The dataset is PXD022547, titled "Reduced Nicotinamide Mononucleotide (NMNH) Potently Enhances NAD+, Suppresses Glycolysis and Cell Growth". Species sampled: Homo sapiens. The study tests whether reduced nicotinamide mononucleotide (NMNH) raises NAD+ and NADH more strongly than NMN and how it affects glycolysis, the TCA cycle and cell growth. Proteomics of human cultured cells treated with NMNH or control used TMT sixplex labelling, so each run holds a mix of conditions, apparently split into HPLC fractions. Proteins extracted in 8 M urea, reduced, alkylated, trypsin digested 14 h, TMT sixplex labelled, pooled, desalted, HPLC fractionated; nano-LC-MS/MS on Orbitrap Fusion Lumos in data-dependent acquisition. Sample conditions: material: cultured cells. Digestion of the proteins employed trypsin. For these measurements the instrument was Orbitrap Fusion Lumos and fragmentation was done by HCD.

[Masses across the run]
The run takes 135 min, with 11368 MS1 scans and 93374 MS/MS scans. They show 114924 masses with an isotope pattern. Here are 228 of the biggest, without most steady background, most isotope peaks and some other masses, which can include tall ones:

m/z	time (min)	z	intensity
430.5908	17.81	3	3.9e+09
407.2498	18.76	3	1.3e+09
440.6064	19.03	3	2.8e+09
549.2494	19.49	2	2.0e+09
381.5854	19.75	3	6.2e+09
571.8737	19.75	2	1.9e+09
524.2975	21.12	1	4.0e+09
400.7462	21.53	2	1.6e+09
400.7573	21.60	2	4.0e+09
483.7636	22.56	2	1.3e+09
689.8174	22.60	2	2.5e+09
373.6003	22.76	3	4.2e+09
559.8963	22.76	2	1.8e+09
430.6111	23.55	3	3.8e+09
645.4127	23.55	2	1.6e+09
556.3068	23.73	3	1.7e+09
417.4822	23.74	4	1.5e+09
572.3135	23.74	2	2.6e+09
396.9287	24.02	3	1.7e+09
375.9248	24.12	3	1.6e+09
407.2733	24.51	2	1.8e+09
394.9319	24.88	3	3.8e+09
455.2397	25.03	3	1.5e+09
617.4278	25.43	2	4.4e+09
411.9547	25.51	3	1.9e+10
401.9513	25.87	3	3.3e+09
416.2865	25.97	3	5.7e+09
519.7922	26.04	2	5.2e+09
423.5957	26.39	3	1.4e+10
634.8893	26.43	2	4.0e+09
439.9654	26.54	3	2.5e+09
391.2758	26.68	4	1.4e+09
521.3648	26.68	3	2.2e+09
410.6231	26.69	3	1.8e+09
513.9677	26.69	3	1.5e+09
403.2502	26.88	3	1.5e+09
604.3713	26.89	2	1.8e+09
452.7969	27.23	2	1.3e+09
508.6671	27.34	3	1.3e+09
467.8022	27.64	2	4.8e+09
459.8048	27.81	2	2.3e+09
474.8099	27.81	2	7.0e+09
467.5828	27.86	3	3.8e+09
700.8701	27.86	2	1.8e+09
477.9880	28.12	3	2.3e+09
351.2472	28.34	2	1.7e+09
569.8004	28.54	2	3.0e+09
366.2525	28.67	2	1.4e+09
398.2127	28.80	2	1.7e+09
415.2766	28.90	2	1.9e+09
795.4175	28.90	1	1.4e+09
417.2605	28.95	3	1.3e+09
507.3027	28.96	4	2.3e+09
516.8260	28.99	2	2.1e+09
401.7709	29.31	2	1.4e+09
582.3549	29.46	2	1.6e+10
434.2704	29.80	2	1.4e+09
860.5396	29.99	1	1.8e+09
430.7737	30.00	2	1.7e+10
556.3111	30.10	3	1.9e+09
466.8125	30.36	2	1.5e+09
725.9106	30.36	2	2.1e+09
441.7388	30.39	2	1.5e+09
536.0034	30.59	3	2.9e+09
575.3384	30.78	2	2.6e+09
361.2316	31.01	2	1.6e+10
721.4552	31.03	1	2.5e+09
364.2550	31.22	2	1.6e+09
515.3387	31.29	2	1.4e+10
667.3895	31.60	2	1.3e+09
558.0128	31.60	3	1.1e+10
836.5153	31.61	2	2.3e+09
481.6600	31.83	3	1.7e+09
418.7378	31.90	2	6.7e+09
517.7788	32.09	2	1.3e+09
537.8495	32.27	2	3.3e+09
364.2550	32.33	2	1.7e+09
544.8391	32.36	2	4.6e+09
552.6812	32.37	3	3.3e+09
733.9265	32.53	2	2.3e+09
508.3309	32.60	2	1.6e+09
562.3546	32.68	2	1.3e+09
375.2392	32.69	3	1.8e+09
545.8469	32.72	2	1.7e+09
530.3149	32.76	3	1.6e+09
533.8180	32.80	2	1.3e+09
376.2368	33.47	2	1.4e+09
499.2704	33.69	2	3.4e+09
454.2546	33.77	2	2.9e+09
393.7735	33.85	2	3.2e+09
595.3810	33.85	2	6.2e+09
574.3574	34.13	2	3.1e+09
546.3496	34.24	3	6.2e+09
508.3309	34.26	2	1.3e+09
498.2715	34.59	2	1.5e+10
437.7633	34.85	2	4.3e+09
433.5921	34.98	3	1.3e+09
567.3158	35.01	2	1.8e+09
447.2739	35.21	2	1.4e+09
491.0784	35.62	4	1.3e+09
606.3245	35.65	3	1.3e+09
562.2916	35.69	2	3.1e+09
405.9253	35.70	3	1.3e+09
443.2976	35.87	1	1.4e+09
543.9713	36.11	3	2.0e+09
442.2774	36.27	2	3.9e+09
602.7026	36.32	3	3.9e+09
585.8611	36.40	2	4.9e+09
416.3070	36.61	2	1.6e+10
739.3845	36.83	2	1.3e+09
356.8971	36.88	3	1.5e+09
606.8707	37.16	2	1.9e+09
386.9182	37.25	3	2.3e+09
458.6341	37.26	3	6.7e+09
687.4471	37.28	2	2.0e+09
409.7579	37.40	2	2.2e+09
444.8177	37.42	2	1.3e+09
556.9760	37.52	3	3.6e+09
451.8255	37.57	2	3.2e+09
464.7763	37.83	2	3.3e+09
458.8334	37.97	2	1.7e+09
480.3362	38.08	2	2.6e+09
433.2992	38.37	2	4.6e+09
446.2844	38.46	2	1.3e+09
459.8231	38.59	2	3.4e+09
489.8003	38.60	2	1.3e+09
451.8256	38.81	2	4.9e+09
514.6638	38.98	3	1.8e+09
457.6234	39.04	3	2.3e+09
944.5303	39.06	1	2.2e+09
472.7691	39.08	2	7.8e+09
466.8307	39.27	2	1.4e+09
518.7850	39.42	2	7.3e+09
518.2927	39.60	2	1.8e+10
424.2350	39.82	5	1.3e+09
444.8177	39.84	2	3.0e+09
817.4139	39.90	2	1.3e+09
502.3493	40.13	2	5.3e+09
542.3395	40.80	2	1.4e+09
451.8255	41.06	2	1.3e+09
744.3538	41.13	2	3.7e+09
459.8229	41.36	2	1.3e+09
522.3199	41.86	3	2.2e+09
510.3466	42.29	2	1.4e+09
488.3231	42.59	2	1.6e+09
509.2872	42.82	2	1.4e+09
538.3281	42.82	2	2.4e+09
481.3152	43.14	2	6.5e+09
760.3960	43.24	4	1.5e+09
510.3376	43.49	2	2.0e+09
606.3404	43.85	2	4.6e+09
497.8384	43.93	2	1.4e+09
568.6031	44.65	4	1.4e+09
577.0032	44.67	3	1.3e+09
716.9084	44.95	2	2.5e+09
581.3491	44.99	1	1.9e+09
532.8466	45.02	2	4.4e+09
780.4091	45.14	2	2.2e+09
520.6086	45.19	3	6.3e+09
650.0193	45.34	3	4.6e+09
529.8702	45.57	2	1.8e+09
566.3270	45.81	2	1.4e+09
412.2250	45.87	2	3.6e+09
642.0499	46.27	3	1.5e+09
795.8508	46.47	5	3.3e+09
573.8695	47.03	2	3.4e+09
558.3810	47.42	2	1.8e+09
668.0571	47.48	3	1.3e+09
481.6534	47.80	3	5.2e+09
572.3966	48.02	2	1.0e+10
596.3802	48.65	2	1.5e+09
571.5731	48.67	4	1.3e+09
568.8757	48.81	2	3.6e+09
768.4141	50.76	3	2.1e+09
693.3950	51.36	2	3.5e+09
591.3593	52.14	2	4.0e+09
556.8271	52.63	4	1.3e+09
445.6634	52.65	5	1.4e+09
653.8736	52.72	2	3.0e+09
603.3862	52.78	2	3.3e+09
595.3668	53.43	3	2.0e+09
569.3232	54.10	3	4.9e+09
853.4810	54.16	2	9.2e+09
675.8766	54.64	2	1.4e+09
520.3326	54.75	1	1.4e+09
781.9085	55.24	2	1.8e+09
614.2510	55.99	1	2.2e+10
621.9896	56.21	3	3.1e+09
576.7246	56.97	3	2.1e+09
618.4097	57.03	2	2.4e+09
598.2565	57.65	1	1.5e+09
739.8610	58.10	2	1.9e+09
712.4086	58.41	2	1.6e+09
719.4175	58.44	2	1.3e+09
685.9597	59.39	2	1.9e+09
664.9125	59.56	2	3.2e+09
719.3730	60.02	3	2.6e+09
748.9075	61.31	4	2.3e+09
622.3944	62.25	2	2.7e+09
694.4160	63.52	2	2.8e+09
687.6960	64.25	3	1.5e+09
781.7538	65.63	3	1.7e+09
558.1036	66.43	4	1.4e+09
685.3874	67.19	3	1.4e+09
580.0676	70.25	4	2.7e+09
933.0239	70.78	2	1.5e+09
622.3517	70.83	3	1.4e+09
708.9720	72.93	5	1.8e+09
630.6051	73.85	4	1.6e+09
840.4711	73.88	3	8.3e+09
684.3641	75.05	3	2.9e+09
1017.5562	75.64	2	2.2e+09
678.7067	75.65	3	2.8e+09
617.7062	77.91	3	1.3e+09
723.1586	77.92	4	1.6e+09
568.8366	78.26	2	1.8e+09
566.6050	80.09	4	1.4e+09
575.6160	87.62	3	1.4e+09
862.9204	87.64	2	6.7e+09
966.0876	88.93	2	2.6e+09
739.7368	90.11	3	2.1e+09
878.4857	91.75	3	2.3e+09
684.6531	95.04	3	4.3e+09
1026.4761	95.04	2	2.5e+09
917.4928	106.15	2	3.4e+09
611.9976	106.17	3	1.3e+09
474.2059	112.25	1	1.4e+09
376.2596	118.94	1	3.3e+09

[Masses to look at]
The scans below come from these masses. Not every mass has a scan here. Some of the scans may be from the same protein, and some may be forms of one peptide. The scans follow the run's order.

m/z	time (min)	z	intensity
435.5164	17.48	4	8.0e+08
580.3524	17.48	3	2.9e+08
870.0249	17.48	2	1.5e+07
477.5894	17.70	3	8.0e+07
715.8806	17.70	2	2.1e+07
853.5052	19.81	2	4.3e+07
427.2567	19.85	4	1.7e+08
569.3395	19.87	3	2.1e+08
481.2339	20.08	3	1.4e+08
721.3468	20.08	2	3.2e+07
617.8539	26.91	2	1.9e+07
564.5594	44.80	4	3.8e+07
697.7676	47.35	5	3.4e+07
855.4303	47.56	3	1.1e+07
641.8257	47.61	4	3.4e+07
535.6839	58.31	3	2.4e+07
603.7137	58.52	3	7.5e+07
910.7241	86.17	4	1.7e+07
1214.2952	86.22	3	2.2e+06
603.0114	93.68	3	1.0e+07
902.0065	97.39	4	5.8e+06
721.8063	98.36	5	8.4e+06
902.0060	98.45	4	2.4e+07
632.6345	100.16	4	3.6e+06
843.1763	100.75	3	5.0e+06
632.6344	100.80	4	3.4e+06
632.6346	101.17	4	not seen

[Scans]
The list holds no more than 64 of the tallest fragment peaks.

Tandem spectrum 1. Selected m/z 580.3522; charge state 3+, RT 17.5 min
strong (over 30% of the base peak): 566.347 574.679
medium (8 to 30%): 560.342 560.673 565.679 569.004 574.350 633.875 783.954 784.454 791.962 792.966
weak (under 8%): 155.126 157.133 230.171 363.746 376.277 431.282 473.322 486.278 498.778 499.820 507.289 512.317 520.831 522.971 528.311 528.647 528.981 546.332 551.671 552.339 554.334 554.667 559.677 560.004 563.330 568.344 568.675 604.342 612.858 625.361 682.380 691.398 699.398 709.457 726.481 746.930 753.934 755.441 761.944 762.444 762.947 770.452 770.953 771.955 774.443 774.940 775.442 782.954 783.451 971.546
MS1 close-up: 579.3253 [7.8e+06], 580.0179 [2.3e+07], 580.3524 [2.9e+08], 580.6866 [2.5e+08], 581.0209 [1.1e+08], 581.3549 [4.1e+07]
Matches:
1. (+229.16)-SRPETGRPRPK(+229.16) - highly likely
Source protein: Small ribosomal subunit protein eS10 (RPS10, P46783) (or a close relative)
Interpreted peaks:
230.171 whole tag
363.746 y4++
376.277 y1
473.322 y2
498.778 b7-NH3++
507.289 b7++
512.317 y7-NH3++
520.831 y7++
552.339 b3-H2O
574.350 precursor-H2O+++
574.679 precursor-NH3+++
625.361 b9-NH3++
633.875 b9++
699.398 b4
709.457 y4-NH3
726.481 y4

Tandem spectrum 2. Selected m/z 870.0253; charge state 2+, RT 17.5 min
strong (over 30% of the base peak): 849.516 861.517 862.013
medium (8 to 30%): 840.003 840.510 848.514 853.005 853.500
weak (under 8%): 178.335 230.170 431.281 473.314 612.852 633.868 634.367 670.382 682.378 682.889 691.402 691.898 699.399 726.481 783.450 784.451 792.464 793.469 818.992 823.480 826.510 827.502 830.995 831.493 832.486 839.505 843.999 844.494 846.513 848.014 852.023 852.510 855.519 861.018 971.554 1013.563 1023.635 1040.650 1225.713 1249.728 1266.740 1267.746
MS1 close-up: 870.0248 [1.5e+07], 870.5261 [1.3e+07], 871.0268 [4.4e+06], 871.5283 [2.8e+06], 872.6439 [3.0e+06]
The same neutral mass as scan 1, at another charge and at about the same time. The peaks in common include that scan's b4, b9++ and y4.
Matches:
1. (+229.16)-SRPETGRPRPK(+229.16) - highly likely
Source protein: Small ribosomal subunit protein eS10 (RPS10, P46783) (or a close relative)
Interpreted peaks:
230.170 whole tag
633.868 b9++
634.367 b9++ iso1
682.378 b10++
699.399 b4
726.481 y4
861.018 precursor-H2O++
861.517 precursor-NH3++
1013.563 b7
1023.635 y7-NH3
1040.650 y7
1249.728 y9-NH3
1266.740 b9

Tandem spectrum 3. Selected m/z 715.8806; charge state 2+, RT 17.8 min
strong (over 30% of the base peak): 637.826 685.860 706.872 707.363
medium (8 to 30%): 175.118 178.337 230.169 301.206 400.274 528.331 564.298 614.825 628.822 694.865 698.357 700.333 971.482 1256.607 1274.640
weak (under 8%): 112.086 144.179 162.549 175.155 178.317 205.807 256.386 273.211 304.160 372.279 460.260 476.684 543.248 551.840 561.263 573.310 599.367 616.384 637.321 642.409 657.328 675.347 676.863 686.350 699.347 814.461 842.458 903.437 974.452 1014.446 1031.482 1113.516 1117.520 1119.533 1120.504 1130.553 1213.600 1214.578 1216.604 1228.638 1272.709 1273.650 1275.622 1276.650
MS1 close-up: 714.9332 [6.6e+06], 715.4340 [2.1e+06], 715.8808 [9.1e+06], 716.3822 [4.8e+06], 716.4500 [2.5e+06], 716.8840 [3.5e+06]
Matches:
1. (+229.16)-AVQADQERER - almost certain
Source protein: Leucine-rich repeat-containing protein 59 (LRRC59, Q96AG4)
Interpreted peaks:
112.086 R-NH3 immonium
175.118 y1
230.169 whole tag
273.211 a1
301.206 b1
304.160 y2
372.279 a2
400.274 b2
460.260 y3
528.331 b3
543.248 int(QERE)
564.298 b8++
599.367 b4
628.822 b9++
699.347 y5-H2O
700.333 y5-NH3
706.872 precursor-H2O++
707.363 precursor-NH3++
814.461 a6
842.458 b6
1014.446 y8-NH3
1031.482 y8
1113.516 y9-NH3
1130.553 y9

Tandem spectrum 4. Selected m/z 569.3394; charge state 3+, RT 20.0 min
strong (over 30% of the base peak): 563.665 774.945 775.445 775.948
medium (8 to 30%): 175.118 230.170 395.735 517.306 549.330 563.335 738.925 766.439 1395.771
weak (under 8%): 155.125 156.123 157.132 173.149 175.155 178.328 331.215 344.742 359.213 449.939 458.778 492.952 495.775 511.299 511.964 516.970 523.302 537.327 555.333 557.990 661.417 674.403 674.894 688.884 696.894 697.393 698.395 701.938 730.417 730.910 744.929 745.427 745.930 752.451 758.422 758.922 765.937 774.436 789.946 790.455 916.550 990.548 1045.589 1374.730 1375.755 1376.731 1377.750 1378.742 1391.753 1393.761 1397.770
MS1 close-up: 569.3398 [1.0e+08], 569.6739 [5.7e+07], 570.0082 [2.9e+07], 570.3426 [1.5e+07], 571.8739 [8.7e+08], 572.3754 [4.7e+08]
Matches:
1. (+229.16)-EK(+229.16)AEEK(+229.16)ER - almost certain
Source protein: Leucine-rich repeat-containing protein 59 (LRRC59, Q96AG4)
Interpreted peaks:
175.118 y1
230.170 whole tag
331.215 y3++
359.213 b1
395.735 y4++
449.939 y7+++
458.778 b4++
495.775 y6++
523.302 b5++
563.335 precursor-H2O+++
563.665 precursor-NH3+++
661.417 y3
674.403 y7++
701.938 b6++
766.439 b7++
790.455 y4
916.550 b4
990.548 y6
1045.589 b5

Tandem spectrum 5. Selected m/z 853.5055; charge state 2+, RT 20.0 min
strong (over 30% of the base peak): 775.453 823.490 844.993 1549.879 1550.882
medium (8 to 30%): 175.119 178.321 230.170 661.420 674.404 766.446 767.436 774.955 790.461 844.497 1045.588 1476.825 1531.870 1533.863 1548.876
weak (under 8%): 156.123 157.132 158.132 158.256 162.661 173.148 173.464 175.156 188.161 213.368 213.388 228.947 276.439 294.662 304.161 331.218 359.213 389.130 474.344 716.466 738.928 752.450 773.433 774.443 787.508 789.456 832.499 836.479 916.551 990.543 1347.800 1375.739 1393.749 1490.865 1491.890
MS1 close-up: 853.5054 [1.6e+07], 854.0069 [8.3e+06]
The same neutral mass as scan 4, in a different charge state and at about the same time. Shared peaks include scan 4's b4, b5, b7++, y1, y3, y4, y6 and y7++.
Matches:
1. (+229.16)-EK(+229.16)AEEK(+229.16)ER - almost certain
Source protein: Leucine-rich repeat-containing protein 59 (LRRC59, Q96AG4)
Interpreted peaks:
175.119 y1
230.170 whole tag
304.161 y2
331.218 a1
359.213 b1
661.420 y3
674.404 y7++
716.466 b2
766.446 b7++
773.433 y4-NH3
787.508 b3
790.461 y4
844.497 precursor-H2O++
844.993 precursor-NH3++
916.551 b4
990.543 y6
1045.588 b5
1347.800 y7

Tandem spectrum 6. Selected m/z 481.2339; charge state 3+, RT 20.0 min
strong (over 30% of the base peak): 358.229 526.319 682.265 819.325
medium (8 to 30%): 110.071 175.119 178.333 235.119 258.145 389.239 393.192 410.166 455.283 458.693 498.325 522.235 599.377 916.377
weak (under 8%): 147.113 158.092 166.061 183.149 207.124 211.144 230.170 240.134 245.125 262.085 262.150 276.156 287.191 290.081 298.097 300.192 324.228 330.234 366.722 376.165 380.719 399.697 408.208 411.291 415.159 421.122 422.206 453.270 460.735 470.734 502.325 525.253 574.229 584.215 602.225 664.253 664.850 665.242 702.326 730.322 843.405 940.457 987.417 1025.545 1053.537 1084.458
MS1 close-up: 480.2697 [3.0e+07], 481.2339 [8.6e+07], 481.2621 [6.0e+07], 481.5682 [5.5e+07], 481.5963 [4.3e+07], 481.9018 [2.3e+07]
Matches:
1. (+229.16)-GAPAPHC(+57.02)EMSR - almost certain
Source protein: Tapasin (TAPBP, O15533)
Interpreted peaks:
110.071 H immonium
158.092 y1-NH3
175.119 y1
207.124 int(PH-CO)
230.170 whole tag
235.119 int(PH)
240.134 int(APA)
245.125 y2-NH3
262.085 int(C(+57.02)E-CO)
262.150 y2
287.191 b1
290.081 int(C(+57.02)E)
298.097 int(HC(+57.02))
330.234 a2
358.229 b2
376.165 y3-NH3
380.719 b6++
393.192 y3
410.166 y6++
421.122 int(C(+57.02)EM)
455.283 b3
458.693 y7++
460.735 b7++
498.325 a4
522.235 y4
525.253 b8++
526.319 b4
664.253 y5-H2O
665.242 y5-NH3
682.265 y5
819.325 y6
916.377 y7
987.417 y8
1084.458 y9

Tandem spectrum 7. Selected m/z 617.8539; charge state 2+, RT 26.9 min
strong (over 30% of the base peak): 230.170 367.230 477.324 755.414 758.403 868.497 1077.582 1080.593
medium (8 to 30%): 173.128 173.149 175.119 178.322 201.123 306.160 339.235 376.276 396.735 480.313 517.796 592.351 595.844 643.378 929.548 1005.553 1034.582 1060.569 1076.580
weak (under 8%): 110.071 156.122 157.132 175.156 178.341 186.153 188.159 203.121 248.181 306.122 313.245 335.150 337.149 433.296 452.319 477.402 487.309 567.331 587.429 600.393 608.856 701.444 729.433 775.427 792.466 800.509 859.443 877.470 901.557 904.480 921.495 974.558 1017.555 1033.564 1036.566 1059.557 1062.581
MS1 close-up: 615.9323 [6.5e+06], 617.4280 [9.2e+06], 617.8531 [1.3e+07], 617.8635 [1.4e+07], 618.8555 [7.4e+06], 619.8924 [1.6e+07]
Matches:
1. TVLEK(+229.16)EMR - almost certain
Source protein: GTP-binding protein 4 (GTPBP4, Q9BZE4)
Interpreted peaks:
173.128 a2
175.119 y1
201.123 b2
230.170 whole tag
306.160 y2
396.735 y4++
517.796 y6++
567.331 y7++
608.856 precursor-H2O++
775.427 y4-NH3
792.466 y4
800.509 b5
901.557 a6
904.480 y5-NH3
921.495 y5
929.548 b6
1017.555 y6-NH3
1034.582 y6

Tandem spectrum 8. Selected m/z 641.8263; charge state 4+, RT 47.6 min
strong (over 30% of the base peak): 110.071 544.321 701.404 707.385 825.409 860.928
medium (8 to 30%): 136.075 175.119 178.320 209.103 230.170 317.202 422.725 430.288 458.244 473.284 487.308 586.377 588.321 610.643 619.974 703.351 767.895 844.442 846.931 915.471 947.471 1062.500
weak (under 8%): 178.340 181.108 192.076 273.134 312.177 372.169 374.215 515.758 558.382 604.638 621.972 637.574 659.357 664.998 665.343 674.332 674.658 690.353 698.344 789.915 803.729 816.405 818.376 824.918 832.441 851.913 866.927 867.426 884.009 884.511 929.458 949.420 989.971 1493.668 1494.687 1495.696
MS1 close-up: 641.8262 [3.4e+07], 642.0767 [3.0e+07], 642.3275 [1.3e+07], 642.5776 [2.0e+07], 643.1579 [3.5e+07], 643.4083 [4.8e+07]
Matches:
1. (+229.16)-SLGVDMDDK(+229.16)DDAHYAVQAR - almost certain
Source protein: GTP-binding protein 4 (GTPBP4, Q9BZE4)
Interpreted peaks:
110.071 H immonium
136.075 Y immonium
175.119 y1
181.108 int(AH-CO)
209.103 int(AH)
230.170 whole tag
317.202 b1
372.169 int(AHY)
374.215 y3
422.725 y7++
430.288 b2
458.244 y8++
473.284 y4
487.308 b3
515.758 y9++
544.321 y5
558.382 a4
586.377 b4
588.321 int(DDK(+229.16))
619.974 b13+++
621.972 y14+++
637.574 precursor-NH3++++
659.357 int(K(+229.16)DDA)
674.332 b14+++
690.353 y6-NH3
701.404 b5
703.351 int(DDK(+229.16)D)
707.385 y6
767.895 b10++
816.405 b11-H2O++
825.409 b11++
832.441 b6
844.442 y7
860.928 b12++
866.927 y13++
867.426 y13++ iso1
929.458 b13++
947.471 b7
989.971 y15++
1062.500 b8

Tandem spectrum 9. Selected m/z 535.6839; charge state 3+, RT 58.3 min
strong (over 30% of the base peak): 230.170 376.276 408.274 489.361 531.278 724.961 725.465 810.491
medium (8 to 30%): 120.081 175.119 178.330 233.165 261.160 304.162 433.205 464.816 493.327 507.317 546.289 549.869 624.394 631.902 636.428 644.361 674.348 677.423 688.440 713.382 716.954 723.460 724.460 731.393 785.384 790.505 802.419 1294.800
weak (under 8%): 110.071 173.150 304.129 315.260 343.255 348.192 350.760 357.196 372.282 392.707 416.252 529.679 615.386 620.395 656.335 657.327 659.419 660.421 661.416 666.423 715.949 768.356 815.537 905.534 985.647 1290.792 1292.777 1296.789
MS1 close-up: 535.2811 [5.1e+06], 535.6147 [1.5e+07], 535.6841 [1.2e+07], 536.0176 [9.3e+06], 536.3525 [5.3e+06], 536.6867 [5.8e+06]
Matches:
1. (+229.16)-LK(+229.16)DLGIMK(+229.16) - almost certain
Source protein: Xaa-Pro aminopeptidase 3 (XPNPEP3, Q9NQH7)
Interpreted peaks:
230.170 whole tag
315.260 a1
343.255 b1
350.760 b2++
376.276 y1
408.274 b3++
464.816 b4++
493.327 b5++
507.317 y2
529.679 precursor-H2O+++
549.869 b6++
615.386 b7++
631.902 y7++
677.423 y4
790.505 y5
815.537 b3
905.534 y6
985.647 b5

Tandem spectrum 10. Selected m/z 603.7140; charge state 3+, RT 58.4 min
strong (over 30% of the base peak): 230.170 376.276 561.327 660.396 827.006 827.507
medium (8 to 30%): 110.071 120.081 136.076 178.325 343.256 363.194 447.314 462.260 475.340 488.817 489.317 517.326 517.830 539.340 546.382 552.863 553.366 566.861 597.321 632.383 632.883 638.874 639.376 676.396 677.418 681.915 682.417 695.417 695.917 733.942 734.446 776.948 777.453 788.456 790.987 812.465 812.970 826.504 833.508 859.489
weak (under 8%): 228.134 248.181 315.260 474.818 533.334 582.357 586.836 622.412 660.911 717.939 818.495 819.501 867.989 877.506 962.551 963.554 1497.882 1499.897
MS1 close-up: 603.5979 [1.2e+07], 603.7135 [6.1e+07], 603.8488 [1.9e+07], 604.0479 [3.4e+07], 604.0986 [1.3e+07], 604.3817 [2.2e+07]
Matches:
1. (+229.16)-LFK(+229.16)EGVMVAK(+229.16) - almost certain
Source protein: Small ribosomal subunit protein eS10 (RPS10, P46783) (or a close relative)
Interpreted peaks:
120.081 F immonium
230.170 whole tag
315.260 a1
343.256 b1
376.276 y1
447.314 y2
488.817 b4++
489.317 b4++ iso1
517.326 b5++
517.830 b5++ iso1
546.382 y3
566.861 b6++
632.383 b7++
632.883 b7++ iso1
660.396 y4-NH3
677.418 y4
681.915 b8++
733.942 y9++
833.508 y6
962.551 y7
963.554 y7 iso1

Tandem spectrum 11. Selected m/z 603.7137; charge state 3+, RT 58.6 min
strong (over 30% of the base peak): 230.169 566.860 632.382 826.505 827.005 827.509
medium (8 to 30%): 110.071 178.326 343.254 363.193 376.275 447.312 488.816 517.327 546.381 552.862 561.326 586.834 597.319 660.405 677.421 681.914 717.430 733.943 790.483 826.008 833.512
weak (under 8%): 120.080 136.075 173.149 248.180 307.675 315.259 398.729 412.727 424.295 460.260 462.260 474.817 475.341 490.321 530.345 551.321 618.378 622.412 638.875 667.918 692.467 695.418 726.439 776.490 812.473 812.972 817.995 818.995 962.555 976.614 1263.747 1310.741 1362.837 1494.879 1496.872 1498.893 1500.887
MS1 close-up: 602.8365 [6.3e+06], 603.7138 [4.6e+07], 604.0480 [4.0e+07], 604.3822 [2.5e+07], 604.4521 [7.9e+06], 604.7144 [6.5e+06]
The same precursor as scan 10 and at about the same time. Shared peaks include scan 10's b8++, y1, y2, y3, y4, y6, y7 and y9++.
Matches:
1. (+229.16)-LFK(+229.16)EGVMVAK(+229.16) - almost certain
Source protein: Small ribosomal subunit protein eS10 (RPS10, P46783) (or a close relative)
Interpreted peaks:
120.080 F immonium
230.169 whole tag
315.259 a1
343.254 b1
376.275 y1
424.295 b3++
447.312 y2
488.816 b4++
490.321 b2
517.327 b5++
546.381 y3
566.860 b6++
632.382 b7++
660.405 y8++
677.421 y4
681.914 b8++
717.430 b9++
733.943 y9++
776.490 y5
833.512 y6
962.555 y7
976.614 b4
1263.747 b7

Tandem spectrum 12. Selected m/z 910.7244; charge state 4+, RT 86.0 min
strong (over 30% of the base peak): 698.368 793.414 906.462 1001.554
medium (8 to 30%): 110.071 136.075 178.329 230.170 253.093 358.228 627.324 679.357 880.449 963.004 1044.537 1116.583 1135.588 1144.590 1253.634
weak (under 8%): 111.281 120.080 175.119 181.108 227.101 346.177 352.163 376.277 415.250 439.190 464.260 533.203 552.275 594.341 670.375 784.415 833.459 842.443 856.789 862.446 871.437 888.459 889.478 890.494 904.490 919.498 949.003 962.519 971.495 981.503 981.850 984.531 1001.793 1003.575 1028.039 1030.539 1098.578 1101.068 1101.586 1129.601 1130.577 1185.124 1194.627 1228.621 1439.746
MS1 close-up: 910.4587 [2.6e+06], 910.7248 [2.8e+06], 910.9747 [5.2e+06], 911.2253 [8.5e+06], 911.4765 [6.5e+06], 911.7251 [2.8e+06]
Matches:
1. (+229.16)-QGPGEPPPRPDLDPELYLSVHDPAGALQAAFR - almost certain
Source protein: Tapasin (TAPBP, O15533)
Interpreted peaks:
110.071 H immonium
120.080 F immonium
136.075 Y immonium
175.119 y1
227.101 int(EP)
230.170 whole tag
253.093 int(HD)
352.163 int(VHD)
358.228 b1
415.250 b2
464.260 y4
627.324 y12++
670.375 a5
679.357 b11++
698.368 b5
784.415 b13-H2O++
793.414 b13++
833.459 y8
880.449 b22+++
904.490 y9
906.462 b15++
963.004 b16++
981.503 y27+++
984.531 y10-NH3
1001.554 y10
1028.039 y19++
1044.537 b17++
1098.578 y11-H2O
1101.068 b18++
1116.583 y11
1135.588 b19-H2O++
1144.590 b19++
1185.124 b20-H2O++
1253.634 y12
1439.746 y14

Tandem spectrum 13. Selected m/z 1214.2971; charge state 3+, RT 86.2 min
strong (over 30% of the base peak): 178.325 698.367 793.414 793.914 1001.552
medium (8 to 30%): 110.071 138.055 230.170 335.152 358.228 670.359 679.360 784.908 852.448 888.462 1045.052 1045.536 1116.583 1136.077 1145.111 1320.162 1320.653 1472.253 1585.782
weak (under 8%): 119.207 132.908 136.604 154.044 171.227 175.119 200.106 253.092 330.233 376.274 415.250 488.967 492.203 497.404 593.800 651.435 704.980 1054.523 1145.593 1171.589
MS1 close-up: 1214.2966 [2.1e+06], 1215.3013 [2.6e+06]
Matches:
1. (+229.16)-QGPGEPPPRPDLDPELYLSVHDPAGALQAAFR selected as M+1 - highly likely
Source protein: Tapasin (TAPBP, O15533)
Interpreted peaks:
110.071 H immonium
175.119 y1
230.170 whole tag
253.092 int(HD)
330.233 a1
358.228 b1
415.250 b2
670.359 b11-H2O++
679.360 b11++
698.367 b5
784.908 b13-NH3++
793.414 b13++
793.914 b13++ iso1
1001.552 y10
1116.583 y11
1136.077 b19-NH3++
1320.162 b22++
1320.653 b22++ iso1

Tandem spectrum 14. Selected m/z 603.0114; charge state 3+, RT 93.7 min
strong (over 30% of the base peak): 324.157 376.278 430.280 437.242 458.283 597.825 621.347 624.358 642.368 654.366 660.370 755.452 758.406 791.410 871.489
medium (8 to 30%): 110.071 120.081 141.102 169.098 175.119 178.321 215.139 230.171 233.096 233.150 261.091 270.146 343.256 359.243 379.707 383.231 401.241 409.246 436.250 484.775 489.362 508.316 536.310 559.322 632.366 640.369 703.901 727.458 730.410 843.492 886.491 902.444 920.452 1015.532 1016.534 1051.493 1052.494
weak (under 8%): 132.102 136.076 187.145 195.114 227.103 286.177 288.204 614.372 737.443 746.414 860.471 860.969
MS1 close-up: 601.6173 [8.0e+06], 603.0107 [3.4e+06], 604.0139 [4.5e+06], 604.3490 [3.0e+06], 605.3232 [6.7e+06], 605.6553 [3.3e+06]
Matches:
1. (+229.16)-DYLHLPPEIVPATL - highly likely
Source protein: Small ribosomal subunit protein eS10 (RPS10, P46783) (or a close relative)
Interpreted peaks:
110.071 H immonium
132.102 y1
136.076 Y immonium
215.139 y2-H2O
230.171 whole tag
233.150 y2
270.146 int(PAT)
286.177 y3-H2O
324.157 int(PPE)
379.707 b4++
383.231 y4-H2O
401.241 y4
436.250 b5++
437.242 int(LPPE)
484.775 b6++
536.310 int(PPEIV)
597.825 b8++
621.347 b3
654.366 b9++
703.901 b10++
730.410 a4
758.406 b4
843.492 a5
871.489 b5

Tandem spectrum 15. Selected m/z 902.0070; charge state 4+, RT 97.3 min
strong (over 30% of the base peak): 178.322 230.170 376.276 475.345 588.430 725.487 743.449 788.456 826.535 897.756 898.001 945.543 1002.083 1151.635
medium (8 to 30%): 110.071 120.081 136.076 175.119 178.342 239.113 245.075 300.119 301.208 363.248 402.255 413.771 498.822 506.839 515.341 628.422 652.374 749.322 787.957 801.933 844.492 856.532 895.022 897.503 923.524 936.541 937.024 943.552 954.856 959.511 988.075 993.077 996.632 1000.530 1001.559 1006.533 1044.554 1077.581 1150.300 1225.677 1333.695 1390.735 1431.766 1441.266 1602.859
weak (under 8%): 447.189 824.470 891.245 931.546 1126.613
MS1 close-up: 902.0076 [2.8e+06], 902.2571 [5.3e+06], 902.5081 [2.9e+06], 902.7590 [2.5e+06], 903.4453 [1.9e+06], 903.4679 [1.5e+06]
Matches:
1. (+229.16)-ATILDLSC(+57.02)NK(+229.16)LTTLPSDFC(+57.02)GLTHLVK(+229.16) - almost certain
Source protein: Leucine-rich repeat-containing protein 59 (LRRC59, Q96AG4)
Interpreted peaks:
110.071 H immonium
120.081 F immonium
230.170 whole tag
239.113 int(TH)
300.119 int(PSD)
301.208 b1
363.248 y4++
376.276 y1
402.255 b2
413.771 y5++
447.189 int(PSDF)
475.345 y2
498.822 y7++
515.341 b3
588.430 y3
628.422 b4
652.374 y9++
725.487 y4
743.449 b5
787.957 b10++
788.456 b10++ iso1
801.933 y12++
826.535 y5
844.492 b11++
856.532 b6
895.022 b12++
897.503 precursor-H2O++++
897.756 precursor-NH3++++
898.001 precursor-NH3++++ iso1
936.541 b13-H2O++
937.024 b13-NH3++
943.552 b7
945.543 b13++
954.856 y21+++
959.511 y15++
993.077 b14-H2O++
996.632 y7
1002.083 b14++
1006.533 b23+++
1151.635 b17++
1333.695 b20++
1431.766 y21++
1602.859 y12

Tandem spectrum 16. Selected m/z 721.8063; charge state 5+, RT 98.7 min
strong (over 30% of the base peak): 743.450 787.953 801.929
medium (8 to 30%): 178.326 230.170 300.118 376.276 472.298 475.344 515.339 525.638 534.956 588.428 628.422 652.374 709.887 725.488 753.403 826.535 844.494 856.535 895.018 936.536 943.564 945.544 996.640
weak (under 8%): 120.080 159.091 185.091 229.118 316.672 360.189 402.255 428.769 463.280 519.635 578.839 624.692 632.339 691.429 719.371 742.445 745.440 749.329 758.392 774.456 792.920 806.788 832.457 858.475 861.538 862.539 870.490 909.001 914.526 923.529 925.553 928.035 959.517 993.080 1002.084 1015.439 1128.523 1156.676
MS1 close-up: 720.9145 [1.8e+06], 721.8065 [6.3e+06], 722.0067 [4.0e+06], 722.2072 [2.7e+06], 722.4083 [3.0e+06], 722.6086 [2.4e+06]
Same neutral mass as scan 15, in a different charge state. The peaks in common include scan 15's y2, y3, y4, y5, y7, y9++, y12++ and y15++.
Matches:
1. (+229.16)-ATILDLSC(+57.02)NK(+229.16)LTTLPSDFC(+57.02)GLTHLVK(+229.16) - almost certain
Source protein: Leucine-rich repeat-containing protein 59 (LRRC59, Q96AG4)
Interpreted peaks:
120.080 F immonium
185.091 int(PS)
229.118 int(LD)
230.170 whole tag
300.118 int(PSD)
376.276 y1
402.255 b2
475.344 y2
515.339 b3
534.956 y12+++
578.839 y8++
588.428 y3
628.422 b4
632.339 int(C(+57.02)NK(+229.16))
652.374 y9++
709.887 y10++
719.371 int(SC(+57.02)NK(+229.16))
725.488 y4
743.450 b5
753.403 y11++
787.953 b10++
792.920 y12-H2O++
801.929 y12++
826.535 y5
844.494 b11++
856.535 b6
858.475 y13++
895.018 b12++
909.001 y14++
925.553 b7-H2O
936.536 b13-H2O++
943.564 b7
945.544 b13++
959.517 y15++
993.080 b14-H2O++
996.640 y7
1002.084 b14++
1156.676 y8

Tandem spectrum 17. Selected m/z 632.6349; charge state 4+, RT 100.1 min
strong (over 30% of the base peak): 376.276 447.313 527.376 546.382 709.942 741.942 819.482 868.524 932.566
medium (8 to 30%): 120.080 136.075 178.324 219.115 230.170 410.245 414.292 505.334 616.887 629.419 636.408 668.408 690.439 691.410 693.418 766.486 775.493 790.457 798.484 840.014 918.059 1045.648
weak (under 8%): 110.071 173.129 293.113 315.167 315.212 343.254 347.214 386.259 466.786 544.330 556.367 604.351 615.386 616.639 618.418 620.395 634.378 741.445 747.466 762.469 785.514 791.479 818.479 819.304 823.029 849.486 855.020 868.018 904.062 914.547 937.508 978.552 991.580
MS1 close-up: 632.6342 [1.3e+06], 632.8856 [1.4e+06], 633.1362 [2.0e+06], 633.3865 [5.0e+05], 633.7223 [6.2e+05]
Relative to scan 10, this peptide measures about 718.39 Da heavier. Recurring here: scan 10's b1, y1, y2 and y3. Moved by the same mass, divided by the ion's charge: that scan's b7++ to 991.580 (b13++ here).
Matches:
1. (+229.16)-IAIYELLFK(+229.16)EGVM(+15.99)VAK(+229.16) - almost certain
Source protein: Small ribosomal subunit protein eS10 (RPS10, P46783)
Interpreted peaks:
120.080 F immonium
136.075 Y immonium
230.170 whole tag
293.113 int(YE)
315.212 y4-CH4SO++
343.254 b1
347.214 y4++
376.276 y1
414.292 b2
447.313 y2
505.334 int(FK(+229.16))
527.376 b3
544.330 int(K(+229.16)EG)
546.382 y3
616.639 precursor-CH4SO++++
616.887 precursor-CH4SO++++ iso1
618.418 int(LFK(+229.16))
629.419 y4-CH4SO
634.378 int(FK(+229.16)E)
636.408 y8-CH4SO++
668.408 y8++
690.439 b4
693.418 y4
709.942 y9-CH4SO++
741.942 y9++
766.486 b9-H2O++
775.493 b9++
785.514 y6-CH4SO
798.484 y10++
819.482 b5
823.029 y11-CH4SO++
840.014 b10++
855.020 y11++
868.524 b11++
914.547 y7-CH4SO
918.059 b12++
932.566 b6
978.552 y7
991.580 b13++
1045.648 b7

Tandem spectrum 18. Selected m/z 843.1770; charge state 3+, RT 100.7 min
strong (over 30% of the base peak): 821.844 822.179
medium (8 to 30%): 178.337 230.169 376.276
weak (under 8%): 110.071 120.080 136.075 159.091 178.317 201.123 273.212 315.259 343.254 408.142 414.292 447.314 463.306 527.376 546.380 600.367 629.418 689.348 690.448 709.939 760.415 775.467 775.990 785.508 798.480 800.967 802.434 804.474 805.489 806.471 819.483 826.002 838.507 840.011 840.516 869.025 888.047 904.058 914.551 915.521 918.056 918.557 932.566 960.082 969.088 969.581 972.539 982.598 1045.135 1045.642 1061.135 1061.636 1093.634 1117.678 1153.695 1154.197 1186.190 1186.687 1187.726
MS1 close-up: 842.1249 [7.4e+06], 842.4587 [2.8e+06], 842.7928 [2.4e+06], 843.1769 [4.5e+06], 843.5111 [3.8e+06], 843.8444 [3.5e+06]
Same neutral mass as scan 17, in a different charge state. Recurring here: scan 17's b6, b7, b10++, b12++, y1, y2, y3 and y10++.
Matches:
1. (+229.16)-IAIYELLFK(+229.16)EGVM(+15.99)VAK(+229.16) - almost certain
Source protein: Small ribosomal subunit protein eS10 (RPS10, P46783)
Interpreted peaks:
120.080 F immonium
136.075 Y immonium
230.169 whole tag
315.259 a1
343.254 b1
376.276 y1
414.292 b2
447.314 y2
527.376 b3
546.380 y3
629.418 y4-CH4SO
690.448 b4
775.467 y5-NH3
785.508 y6-CH4SO
798.480 y10++
819.483 b5
821.844 precursor-CH4SO+++
822.179 precursor-CH4SO+++ iso1
840.011 b10++
840.516 b10++ iso1
914.551 b6-H2O
918.056 b12++
932.566 b6
1045.642 b7

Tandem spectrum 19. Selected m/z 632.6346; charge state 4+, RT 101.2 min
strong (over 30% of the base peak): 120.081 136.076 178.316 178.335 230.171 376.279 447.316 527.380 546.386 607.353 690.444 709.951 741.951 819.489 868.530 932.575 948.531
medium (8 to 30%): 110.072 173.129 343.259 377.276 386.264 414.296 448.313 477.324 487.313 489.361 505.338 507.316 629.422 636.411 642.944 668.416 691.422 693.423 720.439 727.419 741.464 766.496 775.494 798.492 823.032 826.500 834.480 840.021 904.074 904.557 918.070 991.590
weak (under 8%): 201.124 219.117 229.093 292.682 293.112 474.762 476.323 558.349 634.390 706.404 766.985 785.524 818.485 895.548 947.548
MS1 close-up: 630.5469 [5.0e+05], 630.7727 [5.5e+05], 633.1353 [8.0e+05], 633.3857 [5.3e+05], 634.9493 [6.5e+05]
Same neutral mass as scan 18, in a different charge state and at about the same time. The peaks in common include that scan's b5, b6, b10++, b12++, y1, y2, y3 and y10++.
Matches:
1. (+229.16)-IAIYELLFK(+229.16)EGVM(+15.99)VAK(+229.16) - almost certain
Source protein: Small ribosomal subunit protein eS10 (RPS10, P46783)
Interpreted peaks:
120.081 F immonium
136.076 Y immonium
230.171 whole tag
343.259 b1
376.279 y1
414.296 b2
447.316 y2
487.313 int(K(+229.16)E)
505.338 int(FK(+229.16))
527.380 b3
546.386 y3
629.422 y4-CH4SO
636.411 y8-CH4SO++
668.416 y8++
690.444 b4
693.423 y4
709.951 y9-CH4SO++
741.951 y9++
766.496 b9-H2O++
766.985 b9-NH3++
775.494 b9++
798.492 y10++
819.489 b5
840.021 b10++
868.530 b11++
918.070 b12++
932.575 b6
991.590 b13++

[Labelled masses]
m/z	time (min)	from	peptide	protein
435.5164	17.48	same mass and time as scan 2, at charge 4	(+229.16)-SRPETGRPRPK(+229.16)	RPS10 (or a close relative)
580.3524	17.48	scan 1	(+229.16)-SRPETGRPRPK(+229.16)	RPS10 (or a close relative)
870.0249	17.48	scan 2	(+229.16)-SRPETGRPRPK(+229.16)	RPS10 (or a close relative)
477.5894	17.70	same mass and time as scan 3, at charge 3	(+229.16)-AVQADQERER	LRRC59
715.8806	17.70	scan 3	(+229.16)-AVQADQERER	LRRC59
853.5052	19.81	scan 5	(+229.16)-EK(+229.16)AEEK(+229.16)ER	LRRC59
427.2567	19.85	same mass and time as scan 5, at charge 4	(+229.16)-EK(+229.16)AEEK(+229.16)ER	LRRC59
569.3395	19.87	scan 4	(+229.16)-EK(+229.16)AEEK(+229.16)ER	LRRC59
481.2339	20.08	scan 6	(+229.16)-GAPAPHC(+57.02)EMSR	TAPBP
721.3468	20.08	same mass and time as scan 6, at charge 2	(+229.16)-GAPAPHC(+57.02)EMSR	TAPBP
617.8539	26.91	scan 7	TVLEK(+229.16)EMR	GTPBP4
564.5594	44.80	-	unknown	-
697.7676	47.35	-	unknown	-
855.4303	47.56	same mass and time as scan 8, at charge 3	(+229.16)-SLGVDMDDK(+229.16)DDAHYAVQAR	GTPBP4
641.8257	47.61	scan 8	(+229.16)-SLGVDMDDK(+229.16)DDAHYAVQAR	GTPBP4
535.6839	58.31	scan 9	(+229.16)-LK(+229.16)DLGIMK(+229.16)	XPNPEP3
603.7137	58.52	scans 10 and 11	(+229.16)-LFK(+229.16)EGVMVAK(+229.16)	RPS10 (or a close relative)
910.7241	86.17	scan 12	(+229.16)-QGPGEPPPRPDLDPELYLSVHDPAGALQAAFR	TAPBP
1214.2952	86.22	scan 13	(+229.16)-QGPGEPPPRPDLDPELYLSVHDPAGALQAAFR selected as M+1	TAPBP
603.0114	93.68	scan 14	(+229.16)-DYLHLPPEIVPATL	RPS10 (or a close relative)
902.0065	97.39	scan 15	(+229.16)-ATILDLSC(+57.02)NK(+229.16)LTTLPSDFC(+57.02)GLTHLVK(+229.16)	LRRC59
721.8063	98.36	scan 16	(+229.16)-ATILDLSC(+57.02)NK(+229.16)LTTLPSDFC(+57.02)GLTHLVK(+229.16)	LRRC59
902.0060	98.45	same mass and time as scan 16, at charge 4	(+229.16)-ATILDLSC(+57.02)NK(+229.16)LTTLPSDFC(+57.02)GLTHLVK(+229.16)	LRRC59
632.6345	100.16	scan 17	(+229.16)-IAIYELLFK(+229.16)EGVM(+15.99)VAK(+229.16)	RPS10
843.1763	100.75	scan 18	(+229.16)-IAIYELLFK(+229.16)EGVM(+15.99)VAK(+229.16)	RPS10
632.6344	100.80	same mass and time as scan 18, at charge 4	(+229.16)-IAIYELLFK(+229.16)EGVM(+15.99)VAK(+229.16)	RPS10
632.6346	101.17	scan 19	(+229.16)-IAIYELLFK(+229.16)EGVM(+15.99)VAK(+229.16)	RPS10

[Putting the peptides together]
- Scans 1, 2, 10, 11, 14, 17, 18 and 19: 4 peptides of Small ribosomal subunit protein eS10 (RPS10, P46783). These scans cover residues 9-24, 81-94 and 97-107 of its 165 residues. 3 of the peptides could also come from a close relative.
- Scans 3, 4, 5, 15 and 16: 3 peptides of Leucine-rich repeat-containing protein 59 (LRRC59, Q96AG4). These scans cover residues 41-66, 150-159 and 191-198 of its 307 residues.
- Scans 6, 12 and 13: 2 peptides of Tapasin (TAPBP, O15533). These scans cover residues 49-80 and 85-95 of its 448 residues.
- Scans 7 and 8: 2 peptides of GTP-binding protein 4 (GTPBP4, Q9BZE4). These scans cover residues 518-544 of its 634 residues.